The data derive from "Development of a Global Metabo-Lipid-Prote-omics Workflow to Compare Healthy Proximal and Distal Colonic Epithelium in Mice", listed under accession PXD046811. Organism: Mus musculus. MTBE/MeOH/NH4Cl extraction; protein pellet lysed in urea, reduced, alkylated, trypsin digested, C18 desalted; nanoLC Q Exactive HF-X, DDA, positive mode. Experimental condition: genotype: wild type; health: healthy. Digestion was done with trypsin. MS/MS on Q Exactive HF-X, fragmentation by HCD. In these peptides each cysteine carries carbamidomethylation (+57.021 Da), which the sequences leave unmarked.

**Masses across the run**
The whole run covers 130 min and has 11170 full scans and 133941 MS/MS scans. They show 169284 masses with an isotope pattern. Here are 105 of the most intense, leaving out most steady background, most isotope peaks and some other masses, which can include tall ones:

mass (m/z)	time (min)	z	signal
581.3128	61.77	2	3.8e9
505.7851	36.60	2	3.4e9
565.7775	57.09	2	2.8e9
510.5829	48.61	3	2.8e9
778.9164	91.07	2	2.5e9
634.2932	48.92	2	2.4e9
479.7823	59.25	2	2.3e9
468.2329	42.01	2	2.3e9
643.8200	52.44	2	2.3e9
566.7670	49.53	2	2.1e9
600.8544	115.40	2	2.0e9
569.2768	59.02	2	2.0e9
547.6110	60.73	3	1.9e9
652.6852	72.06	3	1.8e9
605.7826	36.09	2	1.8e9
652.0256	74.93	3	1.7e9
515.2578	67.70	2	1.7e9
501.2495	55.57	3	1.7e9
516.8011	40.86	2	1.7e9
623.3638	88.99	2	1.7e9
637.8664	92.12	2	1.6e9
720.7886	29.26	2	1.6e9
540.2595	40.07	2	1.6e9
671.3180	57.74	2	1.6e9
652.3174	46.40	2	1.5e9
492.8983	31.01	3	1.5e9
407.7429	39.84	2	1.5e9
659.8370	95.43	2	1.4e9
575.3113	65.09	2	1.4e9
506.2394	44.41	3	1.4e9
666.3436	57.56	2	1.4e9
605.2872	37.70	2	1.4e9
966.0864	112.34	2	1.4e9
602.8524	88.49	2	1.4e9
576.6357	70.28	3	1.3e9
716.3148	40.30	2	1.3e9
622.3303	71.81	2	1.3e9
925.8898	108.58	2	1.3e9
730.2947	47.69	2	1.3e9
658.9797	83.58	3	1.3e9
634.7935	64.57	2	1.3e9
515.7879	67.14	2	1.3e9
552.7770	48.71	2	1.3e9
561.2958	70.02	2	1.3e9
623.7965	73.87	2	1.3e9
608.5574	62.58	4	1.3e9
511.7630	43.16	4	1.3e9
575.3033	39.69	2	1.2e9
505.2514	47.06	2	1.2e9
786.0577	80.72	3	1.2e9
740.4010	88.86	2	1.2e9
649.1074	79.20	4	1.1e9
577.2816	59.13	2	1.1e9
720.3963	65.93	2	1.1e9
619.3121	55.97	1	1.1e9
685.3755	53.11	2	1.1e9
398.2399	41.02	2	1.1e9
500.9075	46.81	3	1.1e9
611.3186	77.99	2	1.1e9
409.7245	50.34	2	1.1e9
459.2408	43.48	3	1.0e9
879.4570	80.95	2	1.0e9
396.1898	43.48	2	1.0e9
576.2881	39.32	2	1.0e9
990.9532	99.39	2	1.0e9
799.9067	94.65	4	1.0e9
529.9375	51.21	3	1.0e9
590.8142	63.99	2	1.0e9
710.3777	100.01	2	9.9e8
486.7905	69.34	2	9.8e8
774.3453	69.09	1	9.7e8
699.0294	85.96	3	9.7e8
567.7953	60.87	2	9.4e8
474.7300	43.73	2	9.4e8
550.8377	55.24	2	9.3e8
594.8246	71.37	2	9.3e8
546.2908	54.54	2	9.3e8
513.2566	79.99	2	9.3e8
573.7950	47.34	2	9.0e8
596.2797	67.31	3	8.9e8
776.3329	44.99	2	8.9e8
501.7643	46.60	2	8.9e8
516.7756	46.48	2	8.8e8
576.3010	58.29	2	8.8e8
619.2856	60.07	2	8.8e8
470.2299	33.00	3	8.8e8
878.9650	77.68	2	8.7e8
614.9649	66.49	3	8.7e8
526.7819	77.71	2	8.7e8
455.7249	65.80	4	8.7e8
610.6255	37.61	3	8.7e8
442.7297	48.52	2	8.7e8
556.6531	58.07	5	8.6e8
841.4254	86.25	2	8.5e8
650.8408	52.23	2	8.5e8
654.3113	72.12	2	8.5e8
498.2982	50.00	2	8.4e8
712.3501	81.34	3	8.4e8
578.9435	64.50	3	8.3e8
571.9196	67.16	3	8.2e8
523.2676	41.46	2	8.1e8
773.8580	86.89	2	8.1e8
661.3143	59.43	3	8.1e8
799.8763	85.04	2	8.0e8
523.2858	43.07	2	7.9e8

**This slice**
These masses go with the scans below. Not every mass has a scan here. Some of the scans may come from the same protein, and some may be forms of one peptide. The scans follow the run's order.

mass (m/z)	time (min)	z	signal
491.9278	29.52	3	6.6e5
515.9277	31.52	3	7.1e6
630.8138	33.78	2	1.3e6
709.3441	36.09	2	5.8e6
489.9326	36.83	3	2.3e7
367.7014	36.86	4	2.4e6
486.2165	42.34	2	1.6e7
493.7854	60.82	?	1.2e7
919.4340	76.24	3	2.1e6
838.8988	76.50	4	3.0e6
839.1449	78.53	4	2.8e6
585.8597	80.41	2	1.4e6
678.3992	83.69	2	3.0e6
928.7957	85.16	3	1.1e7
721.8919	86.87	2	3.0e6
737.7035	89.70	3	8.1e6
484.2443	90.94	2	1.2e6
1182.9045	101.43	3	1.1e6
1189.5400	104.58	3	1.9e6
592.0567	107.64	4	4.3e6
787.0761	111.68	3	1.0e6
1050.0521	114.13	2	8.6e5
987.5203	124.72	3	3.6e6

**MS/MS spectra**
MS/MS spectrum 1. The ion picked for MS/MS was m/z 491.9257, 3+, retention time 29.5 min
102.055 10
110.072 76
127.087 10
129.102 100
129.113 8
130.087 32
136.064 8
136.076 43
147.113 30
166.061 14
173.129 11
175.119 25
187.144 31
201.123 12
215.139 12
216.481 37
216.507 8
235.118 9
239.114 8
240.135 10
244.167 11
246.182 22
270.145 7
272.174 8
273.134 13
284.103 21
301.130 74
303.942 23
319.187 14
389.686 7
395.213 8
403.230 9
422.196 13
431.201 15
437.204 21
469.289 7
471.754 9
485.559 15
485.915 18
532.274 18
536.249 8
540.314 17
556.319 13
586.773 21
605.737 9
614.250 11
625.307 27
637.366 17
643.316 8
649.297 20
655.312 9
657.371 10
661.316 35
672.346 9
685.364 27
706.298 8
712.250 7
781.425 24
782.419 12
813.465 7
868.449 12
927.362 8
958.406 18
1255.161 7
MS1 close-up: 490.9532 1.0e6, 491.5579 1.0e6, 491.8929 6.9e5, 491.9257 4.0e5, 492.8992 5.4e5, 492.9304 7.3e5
Fragment ions: y1 175.119, y3 403.230, y4 532.274, y5 661.316, y6++ 395.213, b4 469.289, b5 556.319, b6 685.364, b7 813.465, b8++ 471.754, a1 129.113, a6 657.371, E immonium 102.055
Potential peptides:
1. RQIASEKEEIDR 99%

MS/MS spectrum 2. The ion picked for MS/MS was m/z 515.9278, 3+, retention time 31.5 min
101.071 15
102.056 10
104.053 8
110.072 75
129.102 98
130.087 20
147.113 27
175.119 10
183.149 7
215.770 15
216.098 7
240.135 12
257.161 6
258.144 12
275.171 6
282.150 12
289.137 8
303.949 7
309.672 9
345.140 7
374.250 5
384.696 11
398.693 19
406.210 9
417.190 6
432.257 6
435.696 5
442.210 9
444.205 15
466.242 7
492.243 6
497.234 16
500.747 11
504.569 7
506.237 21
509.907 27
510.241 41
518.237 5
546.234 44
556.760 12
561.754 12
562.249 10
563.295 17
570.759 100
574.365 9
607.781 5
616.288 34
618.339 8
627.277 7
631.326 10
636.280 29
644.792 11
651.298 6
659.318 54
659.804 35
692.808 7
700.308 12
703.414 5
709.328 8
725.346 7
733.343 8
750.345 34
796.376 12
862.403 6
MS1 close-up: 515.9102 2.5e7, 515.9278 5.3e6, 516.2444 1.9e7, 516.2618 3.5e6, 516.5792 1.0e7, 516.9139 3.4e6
Fragment ions: y1 175.119, y3 432.257, y4 618.339, y4++ 309.672, y6 862.403, y10++ 616.288, y11++ 659.804, y12++ 709.328, y10-NH3++ 607.781, y11-NH3++ 651.298, b8-NH3 796.376, b8-NH3++ 398.693, Q immonium 101.071, E immonium 102.056
Potential peptides:
1. KVSPGSQEDWKER 90%

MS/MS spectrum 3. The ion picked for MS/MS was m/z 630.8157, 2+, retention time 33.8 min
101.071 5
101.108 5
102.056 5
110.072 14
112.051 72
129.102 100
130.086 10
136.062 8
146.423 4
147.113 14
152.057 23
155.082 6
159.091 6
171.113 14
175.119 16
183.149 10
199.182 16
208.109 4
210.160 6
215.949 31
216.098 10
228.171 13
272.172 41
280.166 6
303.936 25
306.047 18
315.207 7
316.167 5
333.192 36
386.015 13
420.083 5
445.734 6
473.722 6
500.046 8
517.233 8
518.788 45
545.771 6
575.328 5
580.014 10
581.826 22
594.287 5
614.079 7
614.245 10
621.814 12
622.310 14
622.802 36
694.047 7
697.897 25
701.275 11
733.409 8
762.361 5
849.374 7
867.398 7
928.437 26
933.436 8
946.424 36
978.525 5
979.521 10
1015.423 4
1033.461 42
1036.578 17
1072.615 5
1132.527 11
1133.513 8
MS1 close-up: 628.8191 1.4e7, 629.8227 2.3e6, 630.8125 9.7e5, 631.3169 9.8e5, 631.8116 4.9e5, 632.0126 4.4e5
Against scan 2, this peptide measures about 285.14 Da lighter. Shifted by that mass, divided by the ion's charge: that scan's y3 to 147.113 (y1 here), y4 to 333.192 (y2 here), y10++ to 473.722 (y8++ here), y11++ to 517.233 (y9++ here).
Fragment ions: y1 147.113, y2 333.192, y7 849.374, y8 946.424, y8++ 473.722, y9 1033.461, y9++ 517.233, y10 1132.527, b2 228.171, b9 928.437, y1-H2O 129.102, y1-NH3 130.086, y2-NH3 316.167, b2-H2O 210.160, a1 101.108, prec-H2O++ 621.814, internal PGSQED 614.245, Q immonium 101.071, E immonium 102.056, W immonium 159.091, prec-H2O++ isotope 622.310
Potential peptides:
1. KVSPGSQEDWK 99%

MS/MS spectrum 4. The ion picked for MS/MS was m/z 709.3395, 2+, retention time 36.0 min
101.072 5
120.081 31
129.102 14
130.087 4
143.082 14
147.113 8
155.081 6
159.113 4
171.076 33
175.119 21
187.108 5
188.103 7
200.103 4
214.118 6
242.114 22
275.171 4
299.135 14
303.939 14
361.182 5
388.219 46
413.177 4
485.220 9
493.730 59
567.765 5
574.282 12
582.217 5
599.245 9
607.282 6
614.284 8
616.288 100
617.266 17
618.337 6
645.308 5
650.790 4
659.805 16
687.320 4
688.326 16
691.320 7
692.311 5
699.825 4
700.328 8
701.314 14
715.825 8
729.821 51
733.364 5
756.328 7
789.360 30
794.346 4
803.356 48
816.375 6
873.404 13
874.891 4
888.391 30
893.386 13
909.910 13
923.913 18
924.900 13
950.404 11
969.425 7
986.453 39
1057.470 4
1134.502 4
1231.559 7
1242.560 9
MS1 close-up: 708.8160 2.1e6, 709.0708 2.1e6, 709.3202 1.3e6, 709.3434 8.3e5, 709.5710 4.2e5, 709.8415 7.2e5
Against scan 2, this peptide measures about 128.10 Da lighter. The peaks in common include that scan's y1, y4, y10++ and y11++.
Fragment ions: y1 175.119, y4 618.337, y5 733.364, y9++ 567.765, y10++ 616.288, y11++ 659.805, b2 187.108, y10-H2O++ 607.282, a2 159.113, prec-H2O++ 700.328, internal SPG 242.114, Q immonium 101.072
Potential peptides:
1. VSPGSQEDWKER 99%

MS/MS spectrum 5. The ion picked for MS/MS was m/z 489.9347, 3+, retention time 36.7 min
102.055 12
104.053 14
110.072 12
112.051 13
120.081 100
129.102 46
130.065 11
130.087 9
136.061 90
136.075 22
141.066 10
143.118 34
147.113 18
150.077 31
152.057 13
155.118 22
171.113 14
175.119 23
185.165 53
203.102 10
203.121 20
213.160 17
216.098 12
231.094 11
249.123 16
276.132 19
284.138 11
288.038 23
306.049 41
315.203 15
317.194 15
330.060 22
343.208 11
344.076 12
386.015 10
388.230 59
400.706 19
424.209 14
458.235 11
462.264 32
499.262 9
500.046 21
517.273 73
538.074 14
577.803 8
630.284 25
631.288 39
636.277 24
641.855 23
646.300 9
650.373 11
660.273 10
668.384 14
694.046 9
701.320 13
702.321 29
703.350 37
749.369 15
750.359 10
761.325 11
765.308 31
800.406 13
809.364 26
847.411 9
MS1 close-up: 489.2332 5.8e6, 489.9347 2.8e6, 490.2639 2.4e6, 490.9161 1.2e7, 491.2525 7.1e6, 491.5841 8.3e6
Fragment ions: y1 175.119, y3 317.194, y4 388.230, y5 517.273, y6 703.350, y7 800.406, y7++ 400.706, y10++ 577.803, y11++ 641.855, b6 668.384, y5-H2O 499.262, b6-H2O 650.373, E immonium 102.055
Potential peptides:
1. ANKRPTPWEAAAR 99%

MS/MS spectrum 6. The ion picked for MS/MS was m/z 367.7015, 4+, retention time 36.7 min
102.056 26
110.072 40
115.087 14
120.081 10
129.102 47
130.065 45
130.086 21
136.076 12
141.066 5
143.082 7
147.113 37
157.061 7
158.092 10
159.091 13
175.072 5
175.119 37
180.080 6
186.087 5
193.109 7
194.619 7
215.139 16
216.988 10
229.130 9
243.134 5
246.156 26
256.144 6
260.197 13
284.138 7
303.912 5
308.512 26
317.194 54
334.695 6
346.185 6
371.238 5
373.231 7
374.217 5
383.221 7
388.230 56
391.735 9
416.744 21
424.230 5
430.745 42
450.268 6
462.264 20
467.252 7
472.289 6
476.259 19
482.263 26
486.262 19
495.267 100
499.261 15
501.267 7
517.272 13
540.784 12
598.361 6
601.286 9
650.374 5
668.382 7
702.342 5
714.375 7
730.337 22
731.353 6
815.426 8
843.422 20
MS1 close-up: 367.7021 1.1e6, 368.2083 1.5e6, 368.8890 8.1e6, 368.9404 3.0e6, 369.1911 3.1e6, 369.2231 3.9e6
Same neutral mass as scan 5, at another charge and at about the same time. The peaks in common include that scan's b6, y1, y3, y4 and y5.
Fragment ions: y1 175.119, y2 246.156, y3 317.194, y4 388.230, y4++ 194.619, y5 517.272, b2 186.087, b6 668.382, b6++ 334.695, b7++ 383.221, b8++ 476.259, b9++ 540.784, y2-NH3 229.130, y5-H2O 499.261, b6-H2O 650.374, b7-H2O++ 374.217, b8-H2O++ 467.252, a2 158.092, E immonium 102.056, W immonium 159.091
Potential peptides:
1. ANKRPTPWEAAAR 99%

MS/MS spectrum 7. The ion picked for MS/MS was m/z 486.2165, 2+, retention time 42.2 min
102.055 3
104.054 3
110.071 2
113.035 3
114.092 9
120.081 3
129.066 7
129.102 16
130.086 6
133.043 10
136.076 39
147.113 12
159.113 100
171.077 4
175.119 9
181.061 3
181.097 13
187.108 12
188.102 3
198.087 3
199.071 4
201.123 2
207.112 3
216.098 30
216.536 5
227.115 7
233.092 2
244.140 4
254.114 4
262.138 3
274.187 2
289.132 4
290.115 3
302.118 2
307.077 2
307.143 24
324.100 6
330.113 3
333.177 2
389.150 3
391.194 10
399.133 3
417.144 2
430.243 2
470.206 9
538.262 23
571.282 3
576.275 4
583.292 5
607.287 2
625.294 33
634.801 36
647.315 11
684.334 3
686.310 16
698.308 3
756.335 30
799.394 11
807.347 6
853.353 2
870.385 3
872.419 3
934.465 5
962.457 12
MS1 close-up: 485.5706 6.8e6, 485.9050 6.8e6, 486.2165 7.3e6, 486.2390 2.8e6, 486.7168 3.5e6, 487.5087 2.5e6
Fragment ions: y1 175.119, y3 391.194, y4 538.262, y5 625.294, y6 756.335, y7 870.385, b2 216.098, y5-H2O 607.287, y7-NH3 853.353, b2-H2O 198.087, b2-NH3 199.071, b3-NH3 330.113, b4-NH3 417.144, a2 188.102, E immonium 102.055, M immonium 104.054, F immonium 120.081
Potential peptides:
1. TNMSFSER 99%
Apparently also in the isolation window: YCAGWADK (2+, m/z 485.71): y1 147.113, y2 262.138, b2 324.100, y3 333.177, y5 576.275, y6 647.315, y7 807.347

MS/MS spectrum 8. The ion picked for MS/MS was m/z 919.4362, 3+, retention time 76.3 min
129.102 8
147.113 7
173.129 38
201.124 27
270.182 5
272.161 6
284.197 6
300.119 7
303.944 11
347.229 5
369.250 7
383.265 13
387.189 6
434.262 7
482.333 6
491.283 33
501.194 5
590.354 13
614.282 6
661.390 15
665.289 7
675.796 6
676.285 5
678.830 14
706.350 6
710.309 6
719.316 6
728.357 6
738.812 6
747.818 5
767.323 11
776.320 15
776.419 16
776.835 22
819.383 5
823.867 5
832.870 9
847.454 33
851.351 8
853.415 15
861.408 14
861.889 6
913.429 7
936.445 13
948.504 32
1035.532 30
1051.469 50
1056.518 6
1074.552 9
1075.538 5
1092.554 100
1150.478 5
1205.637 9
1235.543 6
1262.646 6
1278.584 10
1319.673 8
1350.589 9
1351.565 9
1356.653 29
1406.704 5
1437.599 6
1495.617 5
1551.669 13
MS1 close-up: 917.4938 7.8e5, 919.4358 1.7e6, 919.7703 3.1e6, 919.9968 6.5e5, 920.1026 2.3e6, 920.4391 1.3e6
Fragment ions: y1 147.113, y3 347.229, y4 434.262, y5 491.283, y6 590.354, y7 661.390, y8 776.419, y9 847.454, y10 948.504, y11 1035.532, y12 1092.554, y13 1205.637, y14 1262.646, y15 1319.673, y16 1406.704, y19++ 853.415, y26++ 1278.584, b2 201.124, b3 272.161, b4 387.189, b6 706.350, b8 936.445, b9 1051.469, b11 1235.543, b12 1350.589, b12++ 675.796, b13 1437.599, b13++ 719.316, b14++ 747.818, b15 1551.669, b15++ 776.320, b16++ 832.870, y1-H2O 129.102, y12-H2O 1074.552, y12-NH3 1075.538, b13-H2O++ 710.309, b14-H2O++ 738.812, b15-H2O++ 767.323, b16-H2O++ 823.867, a2 173.129, prec-H2O+++ 913.429, internal DPS 300.119, internal PSDSGG 501.194
Potential peptides:
1. SLADYRTEDPSDSGGLGSTADAVGSSLK 99%

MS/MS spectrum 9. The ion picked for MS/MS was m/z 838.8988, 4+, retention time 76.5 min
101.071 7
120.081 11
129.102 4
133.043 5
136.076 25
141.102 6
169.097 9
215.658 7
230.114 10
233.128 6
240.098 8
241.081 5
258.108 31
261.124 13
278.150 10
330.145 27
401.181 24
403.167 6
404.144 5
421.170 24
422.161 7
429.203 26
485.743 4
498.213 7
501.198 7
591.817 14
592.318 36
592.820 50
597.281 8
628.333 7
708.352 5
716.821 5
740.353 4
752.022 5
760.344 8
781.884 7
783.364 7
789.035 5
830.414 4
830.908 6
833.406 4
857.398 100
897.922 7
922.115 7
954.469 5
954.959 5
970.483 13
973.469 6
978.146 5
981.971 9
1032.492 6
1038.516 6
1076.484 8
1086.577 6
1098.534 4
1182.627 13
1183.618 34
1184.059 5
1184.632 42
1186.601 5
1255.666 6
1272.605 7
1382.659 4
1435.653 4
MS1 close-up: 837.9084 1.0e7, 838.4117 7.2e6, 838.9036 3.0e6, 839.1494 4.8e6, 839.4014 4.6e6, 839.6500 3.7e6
Fragment ions: y3 498.213, y4 597.281, y5 760.344, y6 857.398, y6++ 429.203, y7 970.483, y7++ 485.743, y8 1098.534, y10 1272.605, y24++ 1382.659, y24+++ 922.115, y26+++ 978.146, y27+++ 1032.492, b2 258.108, b3 421.170, b2-H2O 240.098, b2-NH3 241.081, b3-NH3 404.144, b4-NH3 501.198, a1 101.071, a2 230.114, internal PA-CO 141.102, internal PA 169.097, internal YP-CO 233.128, internal YP 261.124, C(cam) immonium 133.043, Y immonium 136.076
Potential peptides:
1. QEYPAPSPVNSHVSSHSLYSSQLPYVCYR 90%

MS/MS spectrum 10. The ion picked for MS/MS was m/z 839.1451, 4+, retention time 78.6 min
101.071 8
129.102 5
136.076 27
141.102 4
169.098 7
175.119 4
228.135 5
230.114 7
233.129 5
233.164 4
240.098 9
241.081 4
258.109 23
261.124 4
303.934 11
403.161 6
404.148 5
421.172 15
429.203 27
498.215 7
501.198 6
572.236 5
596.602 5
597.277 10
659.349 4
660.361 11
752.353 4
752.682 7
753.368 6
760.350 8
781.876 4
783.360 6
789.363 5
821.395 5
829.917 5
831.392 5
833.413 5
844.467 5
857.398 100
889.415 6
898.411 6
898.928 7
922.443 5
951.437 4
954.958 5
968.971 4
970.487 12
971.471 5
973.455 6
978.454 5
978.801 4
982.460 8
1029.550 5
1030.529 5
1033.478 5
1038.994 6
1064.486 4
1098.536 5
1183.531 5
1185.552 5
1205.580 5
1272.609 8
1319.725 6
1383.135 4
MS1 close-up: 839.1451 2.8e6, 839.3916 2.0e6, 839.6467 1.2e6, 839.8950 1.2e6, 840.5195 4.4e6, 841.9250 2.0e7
Relative to scan 9, the neutral mass is about 0.99 Da heavier. Shared peaks include that scan's y3, y4, y5, y6, y6++, y7, y8 and y10. Moved by the same mass, divided by the ion's charge: that scan's y24++ to 1383.135, y24+++ to 922.443, y26+++ to 978.454.
Fragment ions: y1 175.119, y3 498.215, y4 597.277, y5 760.350, y6 857.398, y6++ 429.203, y7 970.487, y8 1098.536, y9 1185.552, y10 1272.609, y24++ 1383.135, y24+++ 922.443, y26+++ 978.454, b2 258.109, b3 421.172, b21+++ 752.682, b2-H2O 240.098, b2-NH3 241.081, b3-H2O 403.161, b3-NH3 404.148, b4-NH3 501.198, b5-NH3 572.236, b18-NH3++ 951.437, b22-H2O++ 1183.531, a1 101.071, a2 230.114, internal PA-CO 141.102, internal PA 169.098, internal YP-CO 233.129, internal YP 261.124, Y immonium 136.076
Potential peptides:
1. QEYPAPSPVN[Deamidated]SHVSSHSLYSSQLPYVCYR 60%
2. QEYPAPSPVNSHVSSHSLYSSQLPYVCYR selected as M+1 15%
A deamidated peptide is hard to tell from a heavier isotope of the unmodified one.

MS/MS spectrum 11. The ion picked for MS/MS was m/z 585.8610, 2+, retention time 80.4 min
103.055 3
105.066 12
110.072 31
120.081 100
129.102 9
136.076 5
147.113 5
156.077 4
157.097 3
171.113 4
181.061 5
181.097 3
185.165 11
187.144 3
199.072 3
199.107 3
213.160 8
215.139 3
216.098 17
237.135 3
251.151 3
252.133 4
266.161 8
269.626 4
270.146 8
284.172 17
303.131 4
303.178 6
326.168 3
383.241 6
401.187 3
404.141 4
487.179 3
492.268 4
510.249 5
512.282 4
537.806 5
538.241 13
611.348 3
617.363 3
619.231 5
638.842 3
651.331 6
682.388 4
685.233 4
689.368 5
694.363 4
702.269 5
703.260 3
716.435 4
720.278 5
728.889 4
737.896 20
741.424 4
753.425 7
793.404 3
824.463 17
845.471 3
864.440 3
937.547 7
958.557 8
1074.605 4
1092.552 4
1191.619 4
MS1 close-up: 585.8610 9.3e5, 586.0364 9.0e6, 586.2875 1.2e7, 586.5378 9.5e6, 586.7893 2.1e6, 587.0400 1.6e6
Fragment ions: y1 147.113, y6 617.363, y7 716.435, y8 845.471, y9 958.557, b2 213.160, y1-H2O 129.102, a2 185.165
Potential peptides:
1. IVLEVALQSAK 90%
Apparently also in the isolation window: SQSSNDTFPTAMHIAAAVEVHK (4+, m/z 586.04): b2 216.098, y2 284.172, b3 303.131, y3 383.241, y4 512.282, y5 611.348, b6 619.231, y6 682.388, b7 720.278, y7 753.425, y8 824.463, y9 937.547, y10 1074.605

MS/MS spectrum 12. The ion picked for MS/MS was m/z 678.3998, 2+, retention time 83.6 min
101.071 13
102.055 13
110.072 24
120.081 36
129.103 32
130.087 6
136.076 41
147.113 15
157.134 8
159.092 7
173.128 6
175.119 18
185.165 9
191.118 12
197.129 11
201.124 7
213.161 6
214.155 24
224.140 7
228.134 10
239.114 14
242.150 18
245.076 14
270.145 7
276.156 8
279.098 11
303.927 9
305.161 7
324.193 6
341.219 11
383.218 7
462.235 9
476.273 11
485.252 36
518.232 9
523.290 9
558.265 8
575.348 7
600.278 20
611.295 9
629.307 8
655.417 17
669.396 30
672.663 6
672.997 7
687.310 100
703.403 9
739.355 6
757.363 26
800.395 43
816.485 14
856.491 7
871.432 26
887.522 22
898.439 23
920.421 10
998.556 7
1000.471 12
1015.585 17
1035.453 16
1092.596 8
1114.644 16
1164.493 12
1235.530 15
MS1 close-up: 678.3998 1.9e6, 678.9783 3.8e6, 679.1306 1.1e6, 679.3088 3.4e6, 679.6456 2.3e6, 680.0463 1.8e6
Fragment ions: y1 147.113, y2 276.156, y4 476.273, y6 703.403, y7 816.485, y8 887.522, y9 1015.585, y10 1114.644, b2 242.150, b3 341.219, y1-H2O 129.103, y1-NH3 130.087, y9-NH3 998.556, b2-H2O 224.140, b3-NH3 324.193, b5-NH3 523.290, a1 101.071, a2 214.155, prec-H2O++ 669.396, E immonium 102.055
Potential peptides:
1. QLVQALQVSLEK 99%
Apparently also in the isolation window: AFTHTAQYDEAISDYFR (3+, m/z 678.98): y1 175.119, y3 485.252, b5 558.265, y4 600.278, b6 629.307, y5 687.310, b7 757.363, y6 800.395, y7 871.432, y8 1000.471, b9 1035.453, b10 1164.493, b11 1235.530

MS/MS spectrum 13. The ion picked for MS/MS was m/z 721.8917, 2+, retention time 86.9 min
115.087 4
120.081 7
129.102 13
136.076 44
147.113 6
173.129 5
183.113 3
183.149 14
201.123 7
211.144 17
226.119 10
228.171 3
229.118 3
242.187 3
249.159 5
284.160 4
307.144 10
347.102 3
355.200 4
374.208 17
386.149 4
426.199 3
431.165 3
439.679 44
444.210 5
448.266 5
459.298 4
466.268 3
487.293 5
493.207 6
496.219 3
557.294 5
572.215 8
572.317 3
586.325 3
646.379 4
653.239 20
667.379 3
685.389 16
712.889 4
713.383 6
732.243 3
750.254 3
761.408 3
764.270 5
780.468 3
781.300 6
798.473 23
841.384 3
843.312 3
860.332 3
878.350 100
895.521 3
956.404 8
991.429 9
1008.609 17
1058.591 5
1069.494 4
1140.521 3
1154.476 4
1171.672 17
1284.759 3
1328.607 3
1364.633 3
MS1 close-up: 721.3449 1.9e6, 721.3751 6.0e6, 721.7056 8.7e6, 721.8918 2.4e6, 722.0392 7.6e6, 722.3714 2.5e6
Fragment ions: y5 646.379, y6 761.408, b4 355.200, prec-H2O++ 712.889, prec-NH3++ 713.383, F immonium 120.081
Potential peptides:
1. SPLGLVDDAFRPR 70%
Apparently also in the isolation window: LKAGDTVIPLYIPQCGECK (3+, m/z 721.37): y1 147.113, b2 242.187, y2 307.144, y4 493.207, y5 653.239, b7 685.389, y6 781.300, b8 798.473, y7 878.350, b9 895.521, y8 991.429, b10 1008.609, b11 1171.672, b12 1284.759, y11 1364.633

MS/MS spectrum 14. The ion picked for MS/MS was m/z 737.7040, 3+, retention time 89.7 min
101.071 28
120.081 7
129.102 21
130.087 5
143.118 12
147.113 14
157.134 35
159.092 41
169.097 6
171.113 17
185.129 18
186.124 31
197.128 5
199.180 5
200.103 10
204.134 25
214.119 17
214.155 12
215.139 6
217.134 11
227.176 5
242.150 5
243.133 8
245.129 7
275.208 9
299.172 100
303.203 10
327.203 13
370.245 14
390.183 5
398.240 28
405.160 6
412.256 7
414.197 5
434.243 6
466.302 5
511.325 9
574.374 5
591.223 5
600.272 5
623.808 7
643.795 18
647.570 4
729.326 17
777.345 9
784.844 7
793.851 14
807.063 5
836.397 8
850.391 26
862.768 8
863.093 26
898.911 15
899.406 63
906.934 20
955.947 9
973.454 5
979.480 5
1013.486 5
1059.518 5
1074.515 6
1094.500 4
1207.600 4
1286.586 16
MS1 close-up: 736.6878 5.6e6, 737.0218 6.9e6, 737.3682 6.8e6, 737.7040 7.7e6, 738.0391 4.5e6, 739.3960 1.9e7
Fragment ions: y1 147.113, y2 204.134, y3 303.203, y4 434.243, y7 836.397, y8 973.454, y9 1074.515, y11 1286.586, y11++ 643.795, y13++ 729.326, y14++ 793.851, y15++ 850.391, y16++ 906.934, y18++ 1013.486, b2 185.129, b3 299.172, b4 398.240, b5 511.325, y1-H2O 129.102, y1-NH3 130.087, y2-H2O 186.124, y14-H2O++ 784.844, a2 157.134, a4 370.245, internal LL-CO 199.180, internal NV 214.119, internal LE-CO 215.139, internal LL 227.176, internal LE 243.133, internal INV 327.203, internal LEGN 414.197, W immonium 159.092
Potential peptides:
1. AINVLLEGNPDTHSWEMVGK selected as M+1 90%

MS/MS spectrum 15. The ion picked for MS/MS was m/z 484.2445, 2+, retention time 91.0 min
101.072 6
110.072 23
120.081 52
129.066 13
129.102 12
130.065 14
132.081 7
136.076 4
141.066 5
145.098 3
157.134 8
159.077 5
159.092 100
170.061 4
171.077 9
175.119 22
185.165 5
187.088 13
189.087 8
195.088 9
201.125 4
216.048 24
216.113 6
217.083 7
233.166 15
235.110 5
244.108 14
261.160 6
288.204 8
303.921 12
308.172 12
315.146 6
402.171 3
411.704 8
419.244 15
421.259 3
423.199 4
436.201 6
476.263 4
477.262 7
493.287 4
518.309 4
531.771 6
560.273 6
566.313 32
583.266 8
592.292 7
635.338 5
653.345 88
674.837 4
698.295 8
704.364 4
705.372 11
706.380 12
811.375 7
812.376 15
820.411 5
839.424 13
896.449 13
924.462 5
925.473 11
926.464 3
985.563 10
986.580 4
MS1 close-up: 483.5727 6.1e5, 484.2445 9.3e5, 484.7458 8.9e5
Fragment ions: y1 175.119, y2 288.204, y3 419.244, y4 566.313, y5 653.345, y6 839.424, y7 896.449, b2 129.066, b3 315.146, y5-H2O 635.338, y6-NH3++ 411.704, a2 101.072, internal GW-CO 216.113, internal SF 235.110, internal GW 244.108, F immonium 120.081, W immonium 159.092
Potential peptides:
1. AGWSFMLR 99%

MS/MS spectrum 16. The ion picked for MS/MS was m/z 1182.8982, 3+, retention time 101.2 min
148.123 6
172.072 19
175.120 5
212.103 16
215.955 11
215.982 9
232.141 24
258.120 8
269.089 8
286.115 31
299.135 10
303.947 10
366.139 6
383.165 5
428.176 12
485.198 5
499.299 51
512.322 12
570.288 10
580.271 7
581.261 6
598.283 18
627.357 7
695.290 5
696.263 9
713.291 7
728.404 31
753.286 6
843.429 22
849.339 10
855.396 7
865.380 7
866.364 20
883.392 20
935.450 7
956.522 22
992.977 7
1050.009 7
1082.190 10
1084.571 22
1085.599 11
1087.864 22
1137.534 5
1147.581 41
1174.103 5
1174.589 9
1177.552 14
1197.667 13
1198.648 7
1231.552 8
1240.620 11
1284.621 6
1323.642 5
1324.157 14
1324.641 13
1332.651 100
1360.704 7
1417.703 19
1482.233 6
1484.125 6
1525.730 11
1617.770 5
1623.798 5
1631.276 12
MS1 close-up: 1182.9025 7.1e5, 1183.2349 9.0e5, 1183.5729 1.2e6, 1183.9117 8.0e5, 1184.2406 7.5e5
Fragment ions: y1 175.120, y2 232.141, y5 499.299, y6 627.357, y7 728.404, y8 843.429, y9 956.522, y10 1084.571, y11 1197.667, y12 1360.704, y16++ 935.450, y17++ 992.977, y20++ 1147.581, y21++ 1240.620, y23++ 1332.651, y25++ 1417.703, y26++ 1482.233, y27++ 1525.730, y29++ 1631.276, y29+++ 1087.864, b2 172.072, b3 286.115, b4 383.165, b7 713.291, b9 883.392, y23-H2O++ 1323.642, y23-NH3++ 1324.157, b3-NH3 269.089, b4-NH3 366.139, b7-NH3 696.263, b8-NH3 753.286, b9-H2O 865.380, b9-NH3 866.364, a3 258.120, a9 855.396, internal NP 212.103, internal PNS 299.135, internal PNSE 428.176, internal PNSEG 485.198, internal PNSEGL 598.283
Potential peptides:
1. NGNPNSEGLPSWPVLDHDEQYLQLDTQPAVGR 99%

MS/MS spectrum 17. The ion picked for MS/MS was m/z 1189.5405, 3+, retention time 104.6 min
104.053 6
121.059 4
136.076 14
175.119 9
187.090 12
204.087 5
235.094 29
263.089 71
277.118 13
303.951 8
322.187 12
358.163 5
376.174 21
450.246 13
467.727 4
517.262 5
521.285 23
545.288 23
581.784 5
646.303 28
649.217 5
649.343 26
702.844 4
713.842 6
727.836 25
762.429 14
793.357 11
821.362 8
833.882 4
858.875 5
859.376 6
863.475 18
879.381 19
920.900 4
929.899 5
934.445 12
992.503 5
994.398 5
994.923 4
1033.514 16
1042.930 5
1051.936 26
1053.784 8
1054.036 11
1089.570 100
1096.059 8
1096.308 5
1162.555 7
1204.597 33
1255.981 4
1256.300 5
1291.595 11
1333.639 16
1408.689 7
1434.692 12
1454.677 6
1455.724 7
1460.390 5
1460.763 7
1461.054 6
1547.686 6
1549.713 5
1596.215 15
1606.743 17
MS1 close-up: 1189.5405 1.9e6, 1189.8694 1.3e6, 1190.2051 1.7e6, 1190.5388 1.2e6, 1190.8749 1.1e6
Fragment ions: y1 175.119, y2 322.187, y3 450.246, y4 521.285, y5 649.343, y6 762.429, y7 863.475, y9 1089.570, y9++ 545.288, y10 1204.597, y11 1333.639, y12 1434.692, y13 1549.713, y14 1606.743, y26++ 1547.686, y27++ 1596.215, b2 263.089, b3 376.174, b12 1408.689, b14++ 833.882, b3-H2O 358.163, b11-H2O 1291.595, b11-H2O++ 646.303, a2 235.094, M immonium 104.053, Y immonium 136.076
Potential peptides:
1. MMLPPECSHLLVEEYMGDTEDPETLQAQFR 99%

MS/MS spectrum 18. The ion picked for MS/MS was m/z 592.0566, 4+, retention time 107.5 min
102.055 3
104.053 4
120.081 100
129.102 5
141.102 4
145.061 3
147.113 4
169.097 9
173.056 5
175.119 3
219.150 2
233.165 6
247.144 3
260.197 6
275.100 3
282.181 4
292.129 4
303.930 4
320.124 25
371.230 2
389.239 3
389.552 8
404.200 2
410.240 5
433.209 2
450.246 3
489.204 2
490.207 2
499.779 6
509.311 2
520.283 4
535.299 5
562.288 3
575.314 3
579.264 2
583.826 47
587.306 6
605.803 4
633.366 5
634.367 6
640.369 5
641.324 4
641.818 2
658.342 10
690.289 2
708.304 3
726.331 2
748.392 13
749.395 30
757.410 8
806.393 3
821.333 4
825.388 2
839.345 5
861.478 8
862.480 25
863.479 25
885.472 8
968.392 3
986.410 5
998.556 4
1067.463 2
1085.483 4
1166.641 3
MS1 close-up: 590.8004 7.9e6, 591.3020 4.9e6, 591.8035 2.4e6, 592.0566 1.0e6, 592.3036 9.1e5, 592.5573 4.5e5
Fragment ions: y1 175.119, y3 450.246, y4 587.306, y5 658.342, y6 757.410, y7 885.472, y8 998.556, y8++ 499.779, y9++ 535.299, y10 1166.641, y10++ 583.826, y10+++ 389.552, y11++ 640.369, b6 708.304, b7 839.345, b8 986.410, b9 1085.483, y10-NH3++ 575.314, b6-H2O 690.289, b7-H2O 821.333, b9-H2O 1067.463, a1 102.055, internal PA-CO 141.102, internal PA 169.097, internal FV-CO 219.150, internal FV 247.144, internal IPA 282.181, internal PALQ 410.240, internal PALQV 509.311, M immonium 104.053, F immonium 120.081
Potential peptides:
1. EMKGDFMFVIPALQVAHFQR selected as M+1 90%
Apparently also in the isolation window: DGFIDLMELK (2+, m/z 590.80): y1 147.113, b2 173.056, y2 260.197, b3 320.124, y3 389.239, b4 433.209, y4 520.283, y5 633.366, y6 748.392, y7 861.478

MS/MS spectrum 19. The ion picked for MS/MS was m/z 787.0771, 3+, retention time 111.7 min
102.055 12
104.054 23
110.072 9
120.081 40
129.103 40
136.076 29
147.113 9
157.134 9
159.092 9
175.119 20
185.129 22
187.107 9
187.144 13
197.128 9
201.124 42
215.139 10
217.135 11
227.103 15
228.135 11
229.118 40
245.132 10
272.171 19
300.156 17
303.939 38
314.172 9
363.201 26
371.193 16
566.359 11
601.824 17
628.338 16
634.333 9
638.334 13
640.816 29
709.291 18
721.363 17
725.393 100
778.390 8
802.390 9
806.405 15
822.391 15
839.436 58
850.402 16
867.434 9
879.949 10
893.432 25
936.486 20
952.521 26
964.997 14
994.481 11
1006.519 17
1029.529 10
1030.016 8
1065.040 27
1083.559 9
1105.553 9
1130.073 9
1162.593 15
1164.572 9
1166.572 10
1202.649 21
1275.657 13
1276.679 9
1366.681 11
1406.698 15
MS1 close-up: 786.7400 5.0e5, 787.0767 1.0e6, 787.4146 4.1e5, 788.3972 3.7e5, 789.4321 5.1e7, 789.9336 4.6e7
Fragment ions: y1 175.119, y2 272.171, y5 628.338, y6 725.393, y6++ 363.201, y7 839.436, y8 952.521, y9 1083.559, b8 936.486, b10 1162.593, b11 1275.657, b11++ 638.334, b12 1406.698, E immonium 102.055, M immonium 104.054, F immonium 120.081
Potential peptides:
1. MKLFSTLDPELMLNPENLPR selected as M+1 90%

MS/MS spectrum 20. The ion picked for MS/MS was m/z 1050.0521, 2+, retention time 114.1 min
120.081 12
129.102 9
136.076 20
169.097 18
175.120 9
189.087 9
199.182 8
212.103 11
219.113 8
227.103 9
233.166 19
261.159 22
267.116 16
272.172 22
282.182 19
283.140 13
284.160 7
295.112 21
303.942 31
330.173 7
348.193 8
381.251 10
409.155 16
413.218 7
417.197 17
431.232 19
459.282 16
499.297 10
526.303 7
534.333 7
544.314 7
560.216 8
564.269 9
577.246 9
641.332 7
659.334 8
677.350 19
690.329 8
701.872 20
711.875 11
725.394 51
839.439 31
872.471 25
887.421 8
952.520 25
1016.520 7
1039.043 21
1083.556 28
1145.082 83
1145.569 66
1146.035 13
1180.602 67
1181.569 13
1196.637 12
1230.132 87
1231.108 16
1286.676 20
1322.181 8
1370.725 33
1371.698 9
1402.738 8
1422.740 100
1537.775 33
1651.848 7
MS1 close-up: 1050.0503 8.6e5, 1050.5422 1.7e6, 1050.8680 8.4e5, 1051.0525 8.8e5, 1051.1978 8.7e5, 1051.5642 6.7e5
Fragment ions: y1 175.120, y2 272.172, y4 499.297, y6 725.394, y7 839.439, y8 952.520, y9 1083.556, y10 1196.637, y12 1422.740, y12++ 711.875, y13 1537.775, b2 261.159, b3 348.193, b6 677.350, b9 1016.520, b4-H2O 431.232, b5-H2O 544.314, b6-H2O 659.334, a2 233.166, internal STLD 417.197, F immonium 120.081
Potential peptides:
1. LFSTLDPELMLNPENLPR 99%

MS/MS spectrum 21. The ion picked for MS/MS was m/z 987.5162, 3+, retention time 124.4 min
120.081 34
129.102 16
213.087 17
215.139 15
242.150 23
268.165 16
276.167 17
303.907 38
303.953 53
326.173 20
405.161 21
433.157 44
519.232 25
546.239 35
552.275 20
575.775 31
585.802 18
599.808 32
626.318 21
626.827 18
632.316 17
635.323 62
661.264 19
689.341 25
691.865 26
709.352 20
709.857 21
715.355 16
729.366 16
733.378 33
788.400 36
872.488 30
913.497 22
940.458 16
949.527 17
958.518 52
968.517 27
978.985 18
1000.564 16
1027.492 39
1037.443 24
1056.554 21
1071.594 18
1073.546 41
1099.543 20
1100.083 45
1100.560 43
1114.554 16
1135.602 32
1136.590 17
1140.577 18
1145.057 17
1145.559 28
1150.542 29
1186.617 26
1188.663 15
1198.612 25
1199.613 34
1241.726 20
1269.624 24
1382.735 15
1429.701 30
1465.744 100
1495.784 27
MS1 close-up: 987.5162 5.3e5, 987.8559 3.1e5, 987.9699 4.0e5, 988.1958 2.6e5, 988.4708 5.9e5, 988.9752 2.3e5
Fragment ions: y8 940.458, y9 1027.492, y10 1140.577, y13 1465.744, y13++ 733.378, y27+++ 968.517, b11 1099.543, b12 1198.612, b12++ 599.808, b13 1269.624, b13++ 635.323, b14 1382.735, b14++ 691.865, b15 1495.784, y1-H2O 129.102, b13-H2O++ 626.318, b19-H2O++ 958.518, internal GAI 242.150, internal LPD 326.173, internal DTSE 433.157, F immonium 120.081, b12 isotope 1199.613
Potential peptides:
1. GLFHGAIMQSGVALLPDLISDTSEVVYK 90%

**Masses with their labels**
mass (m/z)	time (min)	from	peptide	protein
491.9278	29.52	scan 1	RQIASEKEEIDR	Ralbp1
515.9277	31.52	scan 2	KVSPGSQEDWKER	Synpo2
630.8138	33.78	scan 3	KVSPGSQEDWK	Synpo2
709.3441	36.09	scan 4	VSPGSQEDWKER	Synpo2
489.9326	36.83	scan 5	ANKRPTPWEAAAR	Synpo2
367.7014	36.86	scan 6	ANKRPTPWEAAAR	Synpo2
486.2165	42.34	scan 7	TNMSFSER	Synpo2
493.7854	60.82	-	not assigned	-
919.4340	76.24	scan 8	SLADYRTEDPSDSGGLGSTADAVGSSLK	Golga3
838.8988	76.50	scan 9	QEYPAPSPVNSHVSSHSLYSSQLPYVCYR	Synpo2
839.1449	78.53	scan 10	QEYPAPSPVN[Deamidated]SHVSSHSLYSSQLPYVCYR (uncertain)	Synpo2, if the peptide is right
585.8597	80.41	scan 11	IVLEVALQSAK	Golga3
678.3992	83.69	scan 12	QLVQALQVSLEK	Golga3
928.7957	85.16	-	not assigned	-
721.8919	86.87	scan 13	SPLGLVDDAFRPR (uncertain)	Synpo2, if the peptide is right
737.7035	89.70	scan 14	AINVLLEGNPDTHSWEMVGK selected as M+1	-
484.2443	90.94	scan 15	AGWSFMLR	Ston1
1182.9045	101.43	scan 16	NGNPNSEGLPSWPVLDHDEQYLQLDTQPAVGR	Ces2a
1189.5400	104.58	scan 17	MMLPPECSHLLVEEYMGDTEDPETLQAQFR	Ces2a
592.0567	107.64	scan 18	EMKGDFMFVIPALQVAHFQR selected as M+1	Ces2e
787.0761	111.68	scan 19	MKLFSTLDPELMLNPENLPR selected as M+1	Golga3
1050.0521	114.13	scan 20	LFSTLDPELMLNPENLPR	Golga3
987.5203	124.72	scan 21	GLFHGAIMQSGVALLPDLISDTSEVVYK	Ces2a

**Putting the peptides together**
- Scans 2, 3, 4, 5, 6, 7 and 9: 6 peptides of Synaptopodin-2 (Synpo2, E9Q1U2). These scans cover residues 1119-1131, 1161-1173 and 1183-1219 of its 1257 residues. Scans 10 and 13 may belong here too.
- Scans 8, 11, 12, 19 and 20: 5 peptides of Golgin subfamily A member 3 (Golga3, P55937). These scans cover residues 181-200, 245-272, 772-782 and 1168-1179 of its 1487 residues.
- Scans 16, 17 and 21: 3 peptides of Pyrethroid hydrolase Ces2a (Ces2a, Q8QZR3). These scans cover residues 244-271, 378-407 and 496-527 of its 558 residues.